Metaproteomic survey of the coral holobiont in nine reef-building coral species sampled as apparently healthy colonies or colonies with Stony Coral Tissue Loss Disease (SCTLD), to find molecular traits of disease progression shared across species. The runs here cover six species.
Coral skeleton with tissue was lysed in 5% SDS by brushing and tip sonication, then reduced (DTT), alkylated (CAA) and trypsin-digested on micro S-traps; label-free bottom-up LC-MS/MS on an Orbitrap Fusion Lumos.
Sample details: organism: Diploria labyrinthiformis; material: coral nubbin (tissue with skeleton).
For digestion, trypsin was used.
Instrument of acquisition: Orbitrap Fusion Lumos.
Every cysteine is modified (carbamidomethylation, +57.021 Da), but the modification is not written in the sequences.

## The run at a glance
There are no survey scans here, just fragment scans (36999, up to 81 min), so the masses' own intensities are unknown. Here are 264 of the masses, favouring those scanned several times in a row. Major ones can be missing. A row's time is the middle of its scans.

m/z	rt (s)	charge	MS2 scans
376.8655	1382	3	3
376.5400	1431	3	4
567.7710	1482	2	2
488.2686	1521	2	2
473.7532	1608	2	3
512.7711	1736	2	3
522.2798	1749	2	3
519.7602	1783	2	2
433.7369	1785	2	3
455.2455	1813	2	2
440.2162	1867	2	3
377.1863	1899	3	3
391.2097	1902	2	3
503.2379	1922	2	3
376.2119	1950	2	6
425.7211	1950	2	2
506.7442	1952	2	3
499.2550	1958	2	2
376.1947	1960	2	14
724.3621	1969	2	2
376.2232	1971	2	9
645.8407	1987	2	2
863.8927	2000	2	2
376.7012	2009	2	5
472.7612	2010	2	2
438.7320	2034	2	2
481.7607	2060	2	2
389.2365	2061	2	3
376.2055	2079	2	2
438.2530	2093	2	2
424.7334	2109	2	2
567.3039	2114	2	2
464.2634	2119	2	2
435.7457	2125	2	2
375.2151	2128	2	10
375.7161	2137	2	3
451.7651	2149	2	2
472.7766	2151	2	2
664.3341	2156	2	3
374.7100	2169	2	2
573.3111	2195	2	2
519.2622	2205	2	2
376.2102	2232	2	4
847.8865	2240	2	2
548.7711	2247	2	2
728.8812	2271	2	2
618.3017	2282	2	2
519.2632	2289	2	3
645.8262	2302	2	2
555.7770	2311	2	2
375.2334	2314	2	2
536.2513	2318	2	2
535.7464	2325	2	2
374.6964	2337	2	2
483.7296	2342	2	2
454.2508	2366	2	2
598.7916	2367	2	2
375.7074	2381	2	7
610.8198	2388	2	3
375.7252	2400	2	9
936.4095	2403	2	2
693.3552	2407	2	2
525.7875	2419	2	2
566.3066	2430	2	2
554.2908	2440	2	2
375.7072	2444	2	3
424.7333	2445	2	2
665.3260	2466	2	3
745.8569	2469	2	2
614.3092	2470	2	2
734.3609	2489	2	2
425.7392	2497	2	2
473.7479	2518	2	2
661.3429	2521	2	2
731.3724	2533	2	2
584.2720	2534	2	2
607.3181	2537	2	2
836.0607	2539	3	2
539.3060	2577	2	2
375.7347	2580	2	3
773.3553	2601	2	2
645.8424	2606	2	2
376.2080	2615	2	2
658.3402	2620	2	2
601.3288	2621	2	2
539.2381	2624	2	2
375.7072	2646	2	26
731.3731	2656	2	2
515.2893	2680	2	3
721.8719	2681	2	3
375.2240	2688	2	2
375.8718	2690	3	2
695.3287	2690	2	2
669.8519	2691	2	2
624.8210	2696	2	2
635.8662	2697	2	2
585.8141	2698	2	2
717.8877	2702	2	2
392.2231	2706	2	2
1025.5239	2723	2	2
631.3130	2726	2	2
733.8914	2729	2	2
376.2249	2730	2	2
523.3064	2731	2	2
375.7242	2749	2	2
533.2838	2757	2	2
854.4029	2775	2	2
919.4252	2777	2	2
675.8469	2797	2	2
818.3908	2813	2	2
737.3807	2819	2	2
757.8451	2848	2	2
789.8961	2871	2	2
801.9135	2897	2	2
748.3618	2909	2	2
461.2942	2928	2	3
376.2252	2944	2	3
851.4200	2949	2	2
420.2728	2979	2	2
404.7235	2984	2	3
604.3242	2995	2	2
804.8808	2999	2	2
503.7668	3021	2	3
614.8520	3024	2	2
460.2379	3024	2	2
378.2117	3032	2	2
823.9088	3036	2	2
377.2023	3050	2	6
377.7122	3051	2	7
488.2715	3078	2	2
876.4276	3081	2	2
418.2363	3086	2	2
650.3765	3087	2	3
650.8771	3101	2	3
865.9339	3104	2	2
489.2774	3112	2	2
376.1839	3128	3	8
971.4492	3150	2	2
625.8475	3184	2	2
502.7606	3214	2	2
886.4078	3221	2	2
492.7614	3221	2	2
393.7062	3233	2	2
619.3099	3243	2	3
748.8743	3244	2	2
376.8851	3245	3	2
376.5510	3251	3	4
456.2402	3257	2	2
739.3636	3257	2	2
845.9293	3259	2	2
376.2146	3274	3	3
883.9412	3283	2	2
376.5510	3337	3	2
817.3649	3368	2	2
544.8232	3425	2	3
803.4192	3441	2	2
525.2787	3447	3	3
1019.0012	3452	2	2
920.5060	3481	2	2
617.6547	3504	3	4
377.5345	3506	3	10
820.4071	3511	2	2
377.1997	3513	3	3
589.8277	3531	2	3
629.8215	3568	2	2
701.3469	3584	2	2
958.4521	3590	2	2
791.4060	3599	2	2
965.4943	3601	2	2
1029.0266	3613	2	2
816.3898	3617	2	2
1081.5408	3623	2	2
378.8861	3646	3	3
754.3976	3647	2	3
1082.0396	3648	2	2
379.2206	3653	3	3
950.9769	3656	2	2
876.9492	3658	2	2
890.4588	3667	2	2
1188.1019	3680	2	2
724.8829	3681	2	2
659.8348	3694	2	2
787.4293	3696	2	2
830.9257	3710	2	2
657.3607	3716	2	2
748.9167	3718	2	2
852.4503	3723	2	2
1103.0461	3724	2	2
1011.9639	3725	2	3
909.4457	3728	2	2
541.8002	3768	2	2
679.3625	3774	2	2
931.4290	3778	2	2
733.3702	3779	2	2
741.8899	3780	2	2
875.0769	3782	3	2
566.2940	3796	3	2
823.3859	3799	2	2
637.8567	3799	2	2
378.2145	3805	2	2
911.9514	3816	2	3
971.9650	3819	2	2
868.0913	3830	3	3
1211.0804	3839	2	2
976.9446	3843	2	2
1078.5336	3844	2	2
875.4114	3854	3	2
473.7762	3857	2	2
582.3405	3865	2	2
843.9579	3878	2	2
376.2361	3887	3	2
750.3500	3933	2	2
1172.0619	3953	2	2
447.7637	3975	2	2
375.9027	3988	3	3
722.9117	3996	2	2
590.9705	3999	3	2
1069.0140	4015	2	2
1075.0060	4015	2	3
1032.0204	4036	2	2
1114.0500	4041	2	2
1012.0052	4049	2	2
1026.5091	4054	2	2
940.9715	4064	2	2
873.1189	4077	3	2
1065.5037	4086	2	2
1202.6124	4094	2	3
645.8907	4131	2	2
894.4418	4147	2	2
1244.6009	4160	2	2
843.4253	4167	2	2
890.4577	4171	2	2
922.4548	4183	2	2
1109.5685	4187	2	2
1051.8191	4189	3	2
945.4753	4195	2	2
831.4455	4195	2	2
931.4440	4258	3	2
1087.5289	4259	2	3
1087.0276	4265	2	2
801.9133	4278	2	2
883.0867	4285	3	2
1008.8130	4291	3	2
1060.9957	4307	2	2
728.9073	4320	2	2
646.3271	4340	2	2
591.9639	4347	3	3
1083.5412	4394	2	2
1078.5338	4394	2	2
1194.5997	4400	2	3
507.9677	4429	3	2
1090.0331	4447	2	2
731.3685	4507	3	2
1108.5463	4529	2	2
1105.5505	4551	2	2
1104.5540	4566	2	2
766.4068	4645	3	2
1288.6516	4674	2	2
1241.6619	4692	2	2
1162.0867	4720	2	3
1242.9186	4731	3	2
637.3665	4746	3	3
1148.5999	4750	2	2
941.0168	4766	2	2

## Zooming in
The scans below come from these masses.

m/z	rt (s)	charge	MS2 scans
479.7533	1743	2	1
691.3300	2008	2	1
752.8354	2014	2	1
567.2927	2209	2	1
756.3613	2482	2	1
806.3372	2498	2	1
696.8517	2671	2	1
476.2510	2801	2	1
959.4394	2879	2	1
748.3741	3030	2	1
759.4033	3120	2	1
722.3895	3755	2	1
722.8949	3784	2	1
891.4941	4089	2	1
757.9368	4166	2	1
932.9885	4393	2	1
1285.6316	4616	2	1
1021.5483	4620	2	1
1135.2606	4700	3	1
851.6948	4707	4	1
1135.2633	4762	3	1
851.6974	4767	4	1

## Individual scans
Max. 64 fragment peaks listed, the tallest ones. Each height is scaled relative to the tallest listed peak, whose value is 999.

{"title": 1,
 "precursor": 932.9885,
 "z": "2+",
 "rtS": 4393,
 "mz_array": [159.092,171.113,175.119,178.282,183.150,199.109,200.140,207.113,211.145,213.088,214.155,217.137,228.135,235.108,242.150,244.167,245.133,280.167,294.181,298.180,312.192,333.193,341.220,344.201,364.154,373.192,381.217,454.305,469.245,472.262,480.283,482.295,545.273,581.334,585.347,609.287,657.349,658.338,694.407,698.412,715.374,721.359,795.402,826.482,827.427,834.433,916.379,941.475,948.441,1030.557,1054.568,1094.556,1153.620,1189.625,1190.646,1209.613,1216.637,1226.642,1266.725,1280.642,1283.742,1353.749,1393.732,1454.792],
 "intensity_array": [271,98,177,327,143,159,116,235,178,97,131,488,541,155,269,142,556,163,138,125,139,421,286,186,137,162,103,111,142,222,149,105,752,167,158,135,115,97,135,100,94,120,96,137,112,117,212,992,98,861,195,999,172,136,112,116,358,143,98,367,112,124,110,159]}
Peptide call: MLVQLWPYINDM[Oxidation]VVK (0.99)
Labelled peaks:
159.09	W immonium
217.14	a_2
245.13	b_2
341.22	internal LVQ
344.20	b_3
454.31	internal LVQL
472.26	b_4
585.35	b_5
721.36	y_6
834.43	y_7
1030.56	y_9-CH4SO
1094.56	y_9
1216.64	y_10-CH4SO
1280.64	y_10
1393.73	y_11

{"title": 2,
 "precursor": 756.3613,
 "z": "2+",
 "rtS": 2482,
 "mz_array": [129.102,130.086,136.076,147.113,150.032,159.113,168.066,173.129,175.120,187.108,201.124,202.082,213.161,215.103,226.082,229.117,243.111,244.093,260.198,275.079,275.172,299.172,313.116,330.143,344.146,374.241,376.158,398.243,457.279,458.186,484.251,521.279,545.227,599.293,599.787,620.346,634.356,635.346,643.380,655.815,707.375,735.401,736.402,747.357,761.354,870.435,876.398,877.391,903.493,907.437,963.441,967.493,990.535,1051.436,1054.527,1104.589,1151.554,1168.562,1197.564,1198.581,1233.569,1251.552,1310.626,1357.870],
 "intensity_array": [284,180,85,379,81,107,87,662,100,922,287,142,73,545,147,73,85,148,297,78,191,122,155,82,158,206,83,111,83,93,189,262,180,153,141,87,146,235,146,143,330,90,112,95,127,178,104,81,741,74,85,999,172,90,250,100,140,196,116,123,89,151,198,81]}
Peptide call: DVQ[Deamidated]NSPYSVM[Oxidation]VGAK (0.99)
Labelled peaks:
129.10	y_1-H2O
130.09	y_1-NH3
136.08	Y immonium
147.11	y_1
187.11	a_2
201.12	y_2-NH3
202.08	internal NS
215.10	b_2
229.12	internal VQ[Deamidated]
244.09	internal Q[Deamidated]N
275.17	y_3
344.15	b_3
374.24	y_4
457.28	y_5-CH4SO
458.19	b_4
484.25	y_9 2+
521.28	y_5
545.23	b_5
620.35	y_6
643.38	y_7-CH4SO
707.38	y_7
747.36	parent-H2O 2+
870.44	y_8
903.49	y_9-CH4SO
967.49	y_9
990.54	y_10-CH4SO
1054.53	y_10
1168.56	y_11

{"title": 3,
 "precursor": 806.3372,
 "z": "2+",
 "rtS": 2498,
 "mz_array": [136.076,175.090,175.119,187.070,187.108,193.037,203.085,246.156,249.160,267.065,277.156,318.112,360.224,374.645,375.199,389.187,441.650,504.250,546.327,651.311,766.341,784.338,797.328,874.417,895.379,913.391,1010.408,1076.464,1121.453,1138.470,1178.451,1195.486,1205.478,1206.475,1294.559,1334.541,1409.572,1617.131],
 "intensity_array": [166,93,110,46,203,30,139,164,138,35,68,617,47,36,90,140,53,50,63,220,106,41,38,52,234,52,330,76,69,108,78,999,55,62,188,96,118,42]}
Peptide call: MADVGQDEDFEEAR (0.99)
Labelled peaks:
175.09	a_2
175.12	y_1
187.07	internal AD
203.09	b_2
246.16	y_2
318.11	b_3
375.20	y_3
651.31	y_5
766.34	y_6
797.33	parent-H2O 2+
895.38	y_7
1010.41	y_8
1138.47	y_9
1178.45	y_10-NH3
1195.49	y_10
1294.56	y_11
1409.57	y_12

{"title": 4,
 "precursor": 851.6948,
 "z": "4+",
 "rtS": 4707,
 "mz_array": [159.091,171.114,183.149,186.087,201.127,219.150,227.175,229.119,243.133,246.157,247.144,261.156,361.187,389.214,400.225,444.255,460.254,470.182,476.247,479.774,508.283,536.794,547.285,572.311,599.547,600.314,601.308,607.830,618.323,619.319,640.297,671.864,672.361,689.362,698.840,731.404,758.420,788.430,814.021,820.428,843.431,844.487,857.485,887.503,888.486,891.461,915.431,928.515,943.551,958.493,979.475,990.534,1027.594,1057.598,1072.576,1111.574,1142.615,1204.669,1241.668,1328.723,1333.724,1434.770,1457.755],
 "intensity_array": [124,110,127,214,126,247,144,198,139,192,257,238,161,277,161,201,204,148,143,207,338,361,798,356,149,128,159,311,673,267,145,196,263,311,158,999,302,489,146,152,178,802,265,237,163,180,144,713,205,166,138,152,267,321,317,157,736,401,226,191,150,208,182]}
Peptide call: FGVTAAAAVVAGGAAAGAAVEEQTEFNVILASAGANK (0.90)
Labelled peaks:
171.11	internal AV
186.09	internal AN
227.18	internal IL
229.12	internal VE
261.16	y_2
361.19	internal FNV
389.21	y_4
460.25	y_5
476.25	b_5
547.29	b_6
600.31	b_7-H2O
618.32	b_7
689.36	b_8
731.40	y_8
788.43	b_9
844.49	y_9
887.50	b_10
943.55	y_10
1057.60	y_11
1072.58	b_13
1204.67	y_12
1333.72	y_13
1434.77	y_14

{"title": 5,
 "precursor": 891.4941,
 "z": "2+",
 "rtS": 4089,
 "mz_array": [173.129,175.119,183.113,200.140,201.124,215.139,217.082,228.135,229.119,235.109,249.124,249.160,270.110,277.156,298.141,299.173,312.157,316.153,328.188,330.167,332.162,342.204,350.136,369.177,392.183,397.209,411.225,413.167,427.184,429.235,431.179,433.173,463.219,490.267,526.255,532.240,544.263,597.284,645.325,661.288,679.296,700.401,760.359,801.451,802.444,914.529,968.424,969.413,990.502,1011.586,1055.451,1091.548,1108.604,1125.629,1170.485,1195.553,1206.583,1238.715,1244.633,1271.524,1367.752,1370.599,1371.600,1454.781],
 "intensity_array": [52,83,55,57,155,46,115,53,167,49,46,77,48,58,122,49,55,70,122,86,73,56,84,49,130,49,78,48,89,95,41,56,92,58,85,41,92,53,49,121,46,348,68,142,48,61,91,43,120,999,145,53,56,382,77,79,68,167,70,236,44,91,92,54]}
Peptide call: LDVSELNPLTPEVISR (0.99)
Labelled peaks:
175.12	y_1
200.14	internal LN-CO
201.12	a_2
215.14	internal LT
217.08	internal SE
228.14	internal LN
229.12	b_2
298.14	internal VSE-H2O
312.16	internal SEL-H2O
316.15	internal VSE
328.19	b_3
330.17	internal SEL
342.20	internal EVI
397.21	b_4-H2O
429.24	internal VSEL
431.18	internal DVSE
526.26	b_5-H2O
544.26	b_5
700.40	y_6
801.45	y_7
914.53	y_8
1011.59	y_9
1108.60	y_10-NH3
1125.63	y_10
1238.72	y_11
1367.75	y_12
1454.78	y_13

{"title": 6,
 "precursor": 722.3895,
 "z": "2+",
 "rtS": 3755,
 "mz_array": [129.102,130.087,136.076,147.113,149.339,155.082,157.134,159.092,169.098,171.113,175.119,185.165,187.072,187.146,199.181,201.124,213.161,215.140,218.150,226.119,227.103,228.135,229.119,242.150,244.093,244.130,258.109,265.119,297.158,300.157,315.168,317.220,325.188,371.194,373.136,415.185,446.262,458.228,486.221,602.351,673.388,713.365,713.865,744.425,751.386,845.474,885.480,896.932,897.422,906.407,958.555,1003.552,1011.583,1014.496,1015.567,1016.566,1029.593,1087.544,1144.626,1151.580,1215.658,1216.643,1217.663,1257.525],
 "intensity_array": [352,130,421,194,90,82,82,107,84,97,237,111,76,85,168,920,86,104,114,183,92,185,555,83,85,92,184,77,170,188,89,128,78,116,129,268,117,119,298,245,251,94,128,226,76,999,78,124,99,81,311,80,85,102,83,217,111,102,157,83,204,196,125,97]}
Peptide call: DIADAITAAGVEVAK (0.99)
Labelled peaks:
129.10	y_1-H2O
130.09	y_1-NH3
147.11	y_1
171.11	internal VA
187.07	internal AD
187.15	internal IT-CO
201.12	a_2
215.14	internal IT
218.15	y_2
226.12	internal TAA-H2O
228.14	internal AGV
229.12	b_2
244.13	internal TAA
258.11	internal ADA
300.16	b_3
317.22	y_3
371.19	internal IADA
415.19	b_4
446.26	y_4
458.23	a_5
486.22	b_5
602.35	y_6
673.39	y_7
744.43	y_8
845.47	y_9
958.56	y_10
1011.58	y_11-H2O
1029.59	y_11
1144.63	y_12
1215.66	y_13

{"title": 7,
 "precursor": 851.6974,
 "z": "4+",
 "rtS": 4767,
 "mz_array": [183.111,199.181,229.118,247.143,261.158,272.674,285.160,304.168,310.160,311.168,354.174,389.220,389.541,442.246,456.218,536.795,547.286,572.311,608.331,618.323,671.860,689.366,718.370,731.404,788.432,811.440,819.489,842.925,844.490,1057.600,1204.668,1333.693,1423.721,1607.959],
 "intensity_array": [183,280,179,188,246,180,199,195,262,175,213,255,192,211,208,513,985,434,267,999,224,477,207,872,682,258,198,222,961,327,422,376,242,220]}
The same precursor as scan 4. The peaks in common include scan 4's b_8, b_9, y_2, y_4, y_8, y_9, y_11 and y_12.
Peptide call: FGVTAAAAVVAGGAAAGAAVEEQTEFNVILASAGANK (0.90)
Labelled peaks:
229.12	internal VE
261.16	y_2
304.17	b_3
389.22	y_4
547.29	b_6
618.32	b_7
689.37	b_8
731.40	y_8
788.43	b_9
844.49	y_9
1057.60	y_11
1204.67	y_12
1333.69	y_13

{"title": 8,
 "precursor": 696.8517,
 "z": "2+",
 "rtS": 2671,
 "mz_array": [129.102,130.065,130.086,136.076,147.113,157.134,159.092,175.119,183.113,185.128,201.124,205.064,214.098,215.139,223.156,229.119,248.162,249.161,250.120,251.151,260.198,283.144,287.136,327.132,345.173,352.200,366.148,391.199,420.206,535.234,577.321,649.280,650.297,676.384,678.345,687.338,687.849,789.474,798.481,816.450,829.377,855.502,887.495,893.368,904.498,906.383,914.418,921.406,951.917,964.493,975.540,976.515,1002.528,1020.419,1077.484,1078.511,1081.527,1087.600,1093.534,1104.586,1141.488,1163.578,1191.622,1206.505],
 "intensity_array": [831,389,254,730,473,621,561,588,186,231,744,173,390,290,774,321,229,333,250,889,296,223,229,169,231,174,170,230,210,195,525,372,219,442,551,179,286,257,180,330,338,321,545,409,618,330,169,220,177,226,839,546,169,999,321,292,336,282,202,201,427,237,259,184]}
Peptide call: GGSSEADLVTTDLK (0.99)
Labelled peaks:
129.10	y_1-H2O
130.09	y_1-NH3
147.11	y_1
260.20	y_2
577.32	y_5
676.38	y_6
687.85	parent-H2O 2+
789.47	y_7
904.50	y_8
975.54	y_9
1104.59	y_10
1191.62	y_11

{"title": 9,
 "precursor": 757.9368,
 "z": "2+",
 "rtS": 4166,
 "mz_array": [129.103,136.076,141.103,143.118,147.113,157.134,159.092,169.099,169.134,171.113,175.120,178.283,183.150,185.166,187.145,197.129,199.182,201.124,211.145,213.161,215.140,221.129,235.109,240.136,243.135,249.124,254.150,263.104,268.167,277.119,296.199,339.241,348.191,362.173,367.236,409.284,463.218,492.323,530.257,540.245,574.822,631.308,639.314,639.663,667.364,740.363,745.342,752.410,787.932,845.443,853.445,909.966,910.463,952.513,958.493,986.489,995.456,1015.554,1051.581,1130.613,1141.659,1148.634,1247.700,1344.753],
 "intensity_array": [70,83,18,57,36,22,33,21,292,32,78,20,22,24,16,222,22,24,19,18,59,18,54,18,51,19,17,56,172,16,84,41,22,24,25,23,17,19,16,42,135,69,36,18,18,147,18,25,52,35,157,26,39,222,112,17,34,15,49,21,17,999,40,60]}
Peptide call: GLPVPVVITVYSDR (0.99)
Labelled peaks:
136.08	Y immonium
143.12	a_2
169.13	internal PV-CO
171.11	b_2
175.12	y_1
183.15	internal LP-CO
185.17	internal VI-CO
187.15	internal IT-CO
197.13	internal PV
201.12	internal TV
211.15	internal LP
213.16	internal VI
215.14	internal IT
268.17	b_3
296.20	internal VPV
339.24	a_4
367.24	b_4
409.28	internal PVVI
492.32	internal PVPVV
540.25	y_4
574.82	y_10 2+
639.31	y_5
740.36	y_6
853.45	y_7
952.51	y_8
1051.58	y_9
1130.61	y_10-H2O
1148.63	y_10
1247.70	y_11
1344.75	y_12

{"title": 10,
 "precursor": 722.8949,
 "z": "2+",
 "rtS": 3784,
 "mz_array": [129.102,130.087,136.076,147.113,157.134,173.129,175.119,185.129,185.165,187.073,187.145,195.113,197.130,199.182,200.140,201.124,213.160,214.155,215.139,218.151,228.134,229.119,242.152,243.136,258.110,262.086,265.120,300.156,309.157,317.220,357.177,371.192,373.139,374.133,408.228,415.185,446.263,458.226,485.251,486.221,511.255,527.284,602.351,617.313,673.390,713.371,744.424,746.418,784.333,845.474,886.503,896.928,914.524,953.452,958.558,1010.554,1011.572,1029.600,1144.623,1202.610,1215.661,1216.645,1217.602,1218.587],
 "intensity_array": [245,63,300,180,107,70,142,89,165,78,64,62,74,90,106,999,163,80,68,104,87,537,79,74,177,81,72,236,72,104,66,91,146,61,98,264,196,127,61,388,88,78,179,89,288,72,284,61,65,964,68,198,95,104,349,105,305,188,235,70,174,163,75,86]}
Peptide call: DIADAITAAGVEVAK selected as M+1 (0.99)
Labelled peaks:
129.10	y_1-H2O
130.09	y_1-NH3
147.11	y_1
157.13	internal IA-CO
185.13	internal IA
187.07	internal AD
187.15	internal IT-CO
197.13	internal IT-H2O
200.14	y_2-H2O
201.12	a_2
215.14	internal IT
218.15	y_2
228.13	internal AGV
229.12	b_2
258.11	internal ADA
300.16	b_3
317.22	y_3
357.18	internal AGVE
371.19	internal IADA
415.19	b_4
446.26	y_4
458.23	a_5
486.22	b_5
602.35	y_6
673.39	y_7
744.42	y_8
845.47	y_9
958.56	y_10
1029.60	y_11
1144.62	y_12
1215.66	y_13

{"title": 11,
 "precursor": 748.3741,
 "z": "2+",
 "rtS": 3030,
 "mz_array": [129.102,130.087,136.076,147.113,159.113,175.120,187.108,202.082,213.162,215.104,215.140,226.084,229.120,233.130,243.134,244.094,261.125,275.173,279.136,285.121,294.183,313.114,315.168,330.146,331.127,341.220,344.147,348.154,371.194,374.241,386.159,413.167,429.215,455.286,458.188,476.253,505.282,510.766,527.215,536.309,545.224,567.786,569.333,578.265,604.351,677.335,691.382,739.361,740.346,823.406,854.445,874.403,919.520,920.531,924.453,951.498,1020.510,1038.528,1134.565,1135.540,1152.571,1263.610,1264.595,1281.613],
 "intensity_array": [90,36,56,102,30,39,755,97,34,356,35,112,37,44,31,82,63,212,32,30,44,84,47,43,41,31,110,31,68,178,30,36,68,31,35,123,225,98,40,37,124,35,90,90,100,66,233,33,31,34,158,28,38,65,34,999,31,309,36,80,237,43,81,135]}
Compared with scan 2, the neutral mass is about 15.97 Da lighter. Shared peaks include that scan's b_2, b_3, b_4, b_5, y_1, y_3 and y_4. Moved by the same mass, divided by the ion's charge: scan 2's y_8 to 854.45, y_9 to 951.50, y_9 2+ to 476.25, y_11 to 1152.57.
Peptide call: DVQ[Deamidated]NSPYSVMVGAK (0.90)
Labelled peaks:
129.10	y_1-H2O
130.09	y_1-NH3
136.08	Y immonium
147.11	y_1
187.11	a_2
202.08	internal NS
215.10	b_2
229.12	internal VQ[Deamidated]
233.13	internal PY-CO
244.09	internal Q[Deamidated]N
261.13	internal PY
275.17	y_3
313.11	internal Q[Deamidated]NS-H2O
330.15	internal SPY-H2O
331.13	internal Q[Deamidated]NS
344.15	b_3
348.15	internal SPY
374.24	y_4
458.19	b_4
476.25	y_9 2+
505.28	y_5
510.77	y_10-H2O 2+
527.22	b_5-H2O
545.22	b_5
567.79	y_11-H2O 2+
578.27	internal PYSVM
604.35	y_6
677.34	internal PYSVMV
691.38	y_7
739.36	parent-H2O 2+
854.45	y_8
951.50	y_9
1020.51	y_10-H2O
1038.53	y_10
1134.57	y_11-H2O
1135.54	y_11-NH3
1152.57	y_11
1263.61	y_12-H2O
1264.60	y_12-NH3
1281.61	y_12

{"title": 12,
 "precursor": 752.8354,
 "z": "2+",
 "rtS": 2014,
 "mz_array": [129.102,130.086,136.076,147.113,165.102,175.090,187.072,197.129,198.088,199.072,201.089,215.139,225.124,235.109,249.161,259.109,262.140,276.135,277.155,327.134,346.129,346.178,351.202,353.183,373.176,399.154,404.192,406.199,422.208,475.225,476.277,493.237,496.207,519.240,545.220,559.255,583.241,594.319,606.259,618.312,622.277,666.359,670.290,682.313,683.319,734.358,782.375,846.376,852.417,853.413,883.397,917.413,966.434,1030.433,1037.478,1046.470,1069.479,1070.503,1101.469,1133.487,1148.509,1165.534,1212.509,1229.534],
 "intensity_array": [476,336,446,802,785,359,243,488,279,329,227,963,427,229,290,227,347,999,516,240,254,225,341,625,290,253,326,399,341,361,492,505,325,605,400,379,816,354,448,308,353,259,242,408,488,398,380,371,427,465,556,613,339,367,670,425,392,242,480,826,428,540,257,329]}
Peptide call: FQQAM[Oxidation]ECGGAYVK (0.99)
Labelled peaks:
129.10	y_1-H2O
130.09	y_1-NH3
136.08	Y immonium
147.11	y_1
259.11	b_2-NH3
276.14	b_2
404.19	b_3
475.23	b_4
594.32	y_6
606.26	y_11-H2O 2+
622.28	b_5
670.29	y_12-H2O 2+
883.40	y_8
966.43	y_9-CH4SO
1030.43	y_9
1037.48	y_10-CH4SO
1101.47	y_10
1165.53	y_11-CH4SO
1212.51	y_11-NH3
1229.53	y_11

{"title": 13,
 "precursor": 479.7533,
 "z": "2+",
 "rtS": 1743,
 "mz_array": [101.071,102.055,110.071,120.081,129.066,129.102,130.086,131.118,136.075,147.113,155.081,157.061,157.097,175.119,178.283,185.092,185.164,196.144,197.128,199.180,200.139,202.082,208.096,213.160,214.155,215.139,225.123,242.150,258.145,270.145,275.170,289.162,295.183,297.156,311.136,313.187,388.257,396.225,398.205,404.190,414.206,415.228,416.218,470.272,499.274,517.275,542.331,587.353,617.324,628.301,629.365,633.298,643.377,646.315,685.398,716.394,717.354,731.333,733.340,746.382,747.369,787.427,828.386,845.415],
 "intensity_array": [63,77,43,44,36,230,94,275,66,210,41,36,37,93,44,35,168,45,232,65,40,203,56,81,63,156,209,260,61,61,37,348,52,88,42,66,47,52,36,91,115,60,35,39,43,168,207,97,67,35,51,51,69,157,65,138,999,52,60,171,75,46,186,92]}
Peptide call: LQAELDNR (0.99)
Labelled peaks:
101.07	Q immonium
102.06	E immonium
175.12	y_1
214.16	a_2
225.12	b_2-NH3
242.15	b_2
289.16	y_2
313.19	b_3
404.19	y_3
414.21	y_7-H2O 2+
517.28	y_4
628.30	y_5-H2O
646.32	y_5
717.35	y_6
828.39	y_7-NH3
845.42	y_7

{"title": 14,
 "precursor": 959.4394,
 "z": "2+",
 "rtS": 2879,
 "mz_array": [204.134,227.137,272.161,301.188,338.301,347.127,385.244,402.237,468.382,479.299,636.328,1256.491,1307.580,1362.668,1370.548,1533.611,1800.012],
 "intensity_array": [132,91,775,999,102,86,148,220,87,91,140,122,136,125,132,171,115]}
Peptide call: TGIIYNNEM[Oxidation]DDFSTPGK (0.99)
Labelled peaks:
204.13	y_2
272.16	b_3
301.19	y_3
385.24	b_4
402.24	y_4
636.33	y_6
1256.49	y_11
1370.55	y_12
1533.61	y_13

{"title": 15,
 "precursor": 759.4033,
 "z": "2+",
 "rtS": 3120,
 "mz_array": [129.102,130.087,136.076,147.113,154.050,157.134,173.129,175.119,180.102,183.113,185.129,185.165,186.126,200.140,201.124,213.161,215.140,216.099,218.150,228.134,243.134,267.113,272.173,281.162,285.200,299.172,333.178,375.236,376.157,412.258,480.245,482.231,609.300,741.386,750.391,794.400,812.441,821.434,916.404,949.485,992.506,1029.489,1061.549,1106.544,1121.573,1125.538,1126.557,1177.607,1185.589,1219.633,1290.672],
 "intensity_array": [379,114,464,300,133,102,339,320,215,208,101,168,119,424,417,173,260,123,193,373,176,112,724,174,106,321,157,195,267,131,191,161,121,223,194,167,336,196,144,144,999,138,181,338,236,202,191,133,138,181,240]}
Peptide call: QVALNPTNTVFDAK (0.99)
Labelled peaks:
129.10	y_1-H2O
130.09	y_1-NH3
147.11	y_1
157.13	internal AL-CO
185.13	internal AL
200.14	a_2
201.12	y_2-NH3
216.10	internal TN
218.15	y_2
228.13	b_2
281.16	b_3-H2O
299.17	b_3
333.18	y_3
412.26	b_4
480.25	y_4
750.39	parent-H2O 2+
794.40	y_7
992.51	y_9
1106.54	y_10
1219.63	y_11
1290.67	y_12

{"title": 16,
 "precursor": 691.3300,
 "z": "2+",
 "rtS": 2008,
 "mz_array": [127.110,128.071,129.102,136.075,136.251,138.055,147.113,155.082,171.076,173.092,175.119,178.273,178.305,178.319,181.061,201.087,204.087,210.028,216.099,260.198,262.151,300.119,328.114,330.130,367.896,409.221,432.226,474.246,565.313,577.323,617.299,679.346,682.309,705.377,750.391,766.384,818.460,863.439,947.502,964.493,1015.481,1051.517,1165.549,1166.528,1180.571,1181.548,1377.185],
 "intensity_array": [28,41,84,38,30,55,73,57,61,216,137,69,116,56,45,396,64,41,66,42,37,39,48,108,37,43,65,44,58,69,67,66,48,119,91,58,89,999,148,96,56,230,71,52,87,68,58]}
Peptide call: AEESTPSNYNLR selected as M+1 (0.99)
Labelled peaks:
136.08	Y immonium
173.09	a_2
175.12	y_1
201.09	b_2
330.13	b_3
432.23	y_7 2+
565.31	y_4
679.35	y_5
682.31	parent-NH3 2+
766.38	y_6
863.44	y_7
964.49	y_8
1051.52	y_9
1180.57	y_10

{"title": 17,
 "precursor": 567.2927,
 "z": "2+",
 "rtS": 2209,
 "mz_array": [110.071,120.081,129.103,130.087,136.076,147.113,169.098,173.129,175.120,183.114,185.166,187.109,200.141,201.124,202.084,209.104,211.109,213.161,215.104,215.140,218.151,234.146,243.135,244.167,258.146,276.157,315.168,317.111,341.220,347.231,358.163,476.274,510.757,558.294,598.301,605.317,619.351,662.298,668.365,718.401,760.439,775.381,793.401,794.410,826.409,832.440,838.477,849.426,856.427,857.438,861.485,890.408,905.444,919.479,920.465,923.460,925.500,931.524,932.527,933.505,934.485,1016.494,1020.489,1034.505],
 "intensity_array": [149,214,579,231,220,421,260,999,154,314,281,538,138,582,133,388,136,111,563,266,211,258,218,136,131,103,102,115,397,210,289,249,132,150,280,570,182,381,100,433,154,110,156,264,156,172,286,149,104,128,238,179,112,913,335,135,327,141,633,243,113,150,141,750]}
Peptide call: VDSNIEELSK (0.99)
Labelled peaks:
129.10	y_1-H2O
130.09	y_1-NH3
147.11	y_1
187.11	a_2
215.10	b_2
234.15	y_2
315.17	internal SNI
317.11	internal DSN
347.23	y_3
476.27	y_4
605.32	y_5
718.40	y_6
832.44	y_7
919.48	y_8
1016.49	y_9-H2O
1034.51	y_9

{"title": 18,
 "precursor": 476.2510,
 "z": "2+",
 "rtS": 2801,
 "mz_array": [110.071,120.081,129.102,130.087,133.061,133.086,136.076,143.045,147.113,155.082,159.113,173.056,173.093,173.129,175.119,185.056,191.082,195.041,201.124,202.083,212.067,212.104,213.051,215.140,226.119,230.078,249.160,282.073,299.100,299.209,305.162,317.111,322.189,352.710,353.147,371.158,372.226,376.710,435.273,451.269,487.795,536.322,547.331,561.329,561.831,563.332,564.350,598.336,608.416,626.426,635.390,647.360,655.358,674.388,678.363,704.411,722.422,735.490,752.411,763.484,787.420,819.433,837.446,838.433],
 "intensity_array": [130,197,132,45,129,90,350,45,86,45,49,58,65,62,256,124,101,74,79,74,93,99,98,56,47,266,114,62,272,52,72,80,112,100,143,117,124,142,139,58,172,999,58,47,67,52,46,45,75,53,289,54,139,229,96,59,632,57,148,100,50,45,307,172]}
Peptide call: NDSVTFIR (0.95)
Labelled peaks:
120.08	F immonium
173.13	internal VT-CO
175.12	y_1
201.12	internal VT
202.08	a_2
212.07	b_2-H2O
213.05	b_2-NH3
230.08	b_2
299.10	b_3-H2O
317.11	b_3
352.71	y_6-H2O 2+
435.27	y_3
536.32	y_4
635.39	y_5
704.41	y_6-H2O
722.42	y_6
819.43	y_7-H2O
837.45	y_7

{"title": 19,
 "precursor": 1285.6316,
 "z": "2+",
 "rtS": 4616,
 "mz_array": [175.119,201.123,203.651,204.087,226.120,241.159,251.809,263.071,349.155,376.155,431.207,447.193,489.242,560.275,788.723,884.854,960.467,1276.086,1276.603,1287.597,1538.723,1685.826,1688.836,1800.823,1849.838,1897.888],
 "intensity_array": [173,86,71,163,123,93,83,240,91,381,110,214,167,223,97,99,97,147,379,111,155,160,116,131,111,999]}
Peptide call: M[Oxidation]DLIAIPDFAAGAMENWGLVTYR (0.90)
Labelled peaks:
175.12	y_1
201.12	internal VT
263.07	b_2
376.16	b_3
489.24	b_4
560.28	b_5
1276.60	parent-H2O 2+
1538.72	y_14
1685.83	y_15
1800.82	y_16
1897.89	y_17

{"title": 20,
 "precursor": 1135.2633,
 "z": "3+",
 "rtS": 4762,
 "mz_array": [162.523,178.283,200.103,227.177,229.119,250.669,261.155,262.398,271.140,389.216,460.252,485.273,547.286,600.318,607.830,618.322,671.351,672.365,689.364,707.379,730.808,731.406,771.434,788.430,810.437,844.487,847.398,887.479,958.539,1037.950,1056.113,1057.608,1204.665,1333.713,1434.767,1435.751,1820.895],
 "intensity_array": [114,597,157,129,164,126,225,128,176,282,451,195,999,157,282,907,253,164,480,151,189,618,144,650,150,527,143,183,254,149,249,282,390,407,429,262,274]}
Same neutral mass as scan 7, at another charge and at about the same time. Recurring here: that scan's b_9, y_2, y_4, y_8, y_9, y_11, y_12 and y_13.
Peptide call: FGVTAAAAVVAGGAAAGAAVEEQTEFNVILASAGANK (0.90)
Labelled peaks:
200.10	internal GAA
227.18	internal IL
229.12	internal VE
261.16	y_2
271.14	internal GAAA
389.22	y_4
460.25	y_5
547.29	b_6
600.32	b_7-H2O
618.32	b_7
671.35	b_8-H2O
689.36	b_8
731.41	y_8
788.43	b_9
844.49	y_9
958.54	b_11
1057.61	y_11
1204.67	y_12
1333.71	y_13
1434.77	y_14
1820.90	y_17

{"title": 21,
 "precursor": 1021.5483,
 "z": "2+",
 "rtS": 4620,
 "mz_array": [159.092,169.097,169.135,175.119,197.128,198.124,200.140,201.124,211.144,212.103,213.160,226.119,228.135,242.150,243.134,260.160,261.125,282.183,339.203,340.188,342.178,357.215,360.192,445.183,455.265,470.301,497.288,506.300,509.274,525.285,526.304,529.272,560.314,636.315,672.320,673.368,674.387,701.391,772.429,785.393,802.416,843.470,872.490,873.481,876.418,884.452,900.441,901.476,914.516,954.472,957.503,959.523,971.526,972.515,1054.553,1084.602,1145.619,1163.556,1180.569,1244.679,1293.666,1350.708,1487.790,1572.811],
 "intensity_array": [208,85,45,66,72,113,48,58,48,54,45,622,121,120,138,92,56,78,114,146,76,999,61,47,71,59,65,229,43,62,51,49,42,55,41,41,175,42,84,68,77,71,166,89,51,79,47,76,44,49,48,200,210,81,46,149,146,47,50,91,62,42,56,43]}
Peptide call: NLNLAFEVAETQLEIPQL (0.99)
Labelled peaks:
200.14	a_2
228.14	b_2
242.15	y_2-H2O
243.13	y_2-NH3
260.16	y_2
339.20	y_3-H2O
340.19	y_3-NH3
342.18	b_3
357.22	y_3
455.27	b_4
470.30	y_4
509.27	b_5-NH3
526.30	b_5
673.37	b_6
785.39	b_7-NH3
802.42	b_7
873.48	a_8
884.45	b_8-NH3
901.48	b_8
972.52	b_9
1572.81	b_14

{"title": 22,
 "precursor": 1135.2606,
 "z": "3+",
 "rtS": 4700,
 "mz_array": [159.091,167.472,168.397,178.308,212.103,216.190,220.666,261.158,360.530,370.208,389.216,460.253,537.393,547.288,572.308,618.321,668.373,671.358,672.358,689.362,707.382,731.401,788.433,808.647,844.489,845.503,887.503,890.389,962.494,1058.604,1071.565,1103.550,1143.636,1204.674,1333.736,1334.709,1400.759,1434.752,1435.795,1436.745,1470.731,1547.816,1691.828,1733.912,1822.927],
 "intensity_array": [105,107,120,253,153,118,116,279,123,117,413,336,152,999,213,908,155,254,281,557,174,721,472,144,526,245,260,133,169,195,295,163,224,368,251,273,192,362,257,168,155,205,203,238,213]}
The same neutral mass as scan 7, in a different charge state. The peaks in common include that scan's b_7, b_8, b_9, y_2, y_4, y_8, y_9 and y_12.
Peptide call: FGVTAAAAVVAGGAAAGAAVEEQTEFNVILASAGANK (0.90)
Labelled peaks:
261.16	y_2
389.22	y_4
460.25	y_5
547.29	b_6
618.32	b_7
671.36	b_8-H2O
689.36	b_8
731.40	y_8
788.43	b_9
844.49	y_9
887.50	b_10
1143.64	b_14
1204.67	y_12
1333.74	y_13
1434.75	y_14

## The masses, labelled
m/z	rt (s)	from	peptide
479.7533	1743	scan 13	LQAELDNR
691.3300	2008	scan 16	AEESTPSNYNLR selected as M+1
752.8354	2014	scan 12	FQQAM[Oxidation]ECGGAYVK
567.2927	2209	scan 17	VDSNIEELSK
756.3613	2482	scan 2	DVQ[Deamidated]NSPYSVM[Oxidation]VGAK
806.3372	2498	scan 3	MADVGQDEDFEEAR
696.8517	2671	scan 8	GGSSEADLVTTDLK
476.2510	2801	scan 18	NDSVTFIR
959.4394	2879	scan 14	TGIIYNNEM[Oxidation]DDFSTPGK
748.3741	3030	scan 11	DVQ[Deamidated]NSPYSVMVGAK
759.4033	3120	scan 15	QVALNPTNTVFDAK
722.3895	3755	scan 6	DIADAITAAGVEVAK
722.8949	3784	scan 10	DIADAITAAGVEVAK selected as M+1
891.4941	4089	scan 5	LDVSELNPLTPEVISR
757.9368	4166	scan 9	GLPVPVVITVYSDR
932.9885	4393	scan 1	MLVQLWPYINDM[Oxidation]VVK
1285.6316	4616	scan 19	M[Oxidation]DLIAIPDFAAGAMENWGLVTYR
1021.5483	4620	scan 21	NLNLAFEVAETQLEIPQL
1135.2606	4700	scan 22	FGVTAAAAVVAGGAAAGAAVEEQTEFNVILASAGANK
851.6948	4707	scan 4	FGVTAAAAVVAGGAAAGAAVEEQTEFNVILASAGANK
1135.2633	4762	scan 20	FGVTAAAAVVAGGAAAGAAVEEQTEFNVILASAGANK
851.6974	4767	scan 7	FGVTAAAAVVAGGAAAGAAVEEQTEFNVILASAGANK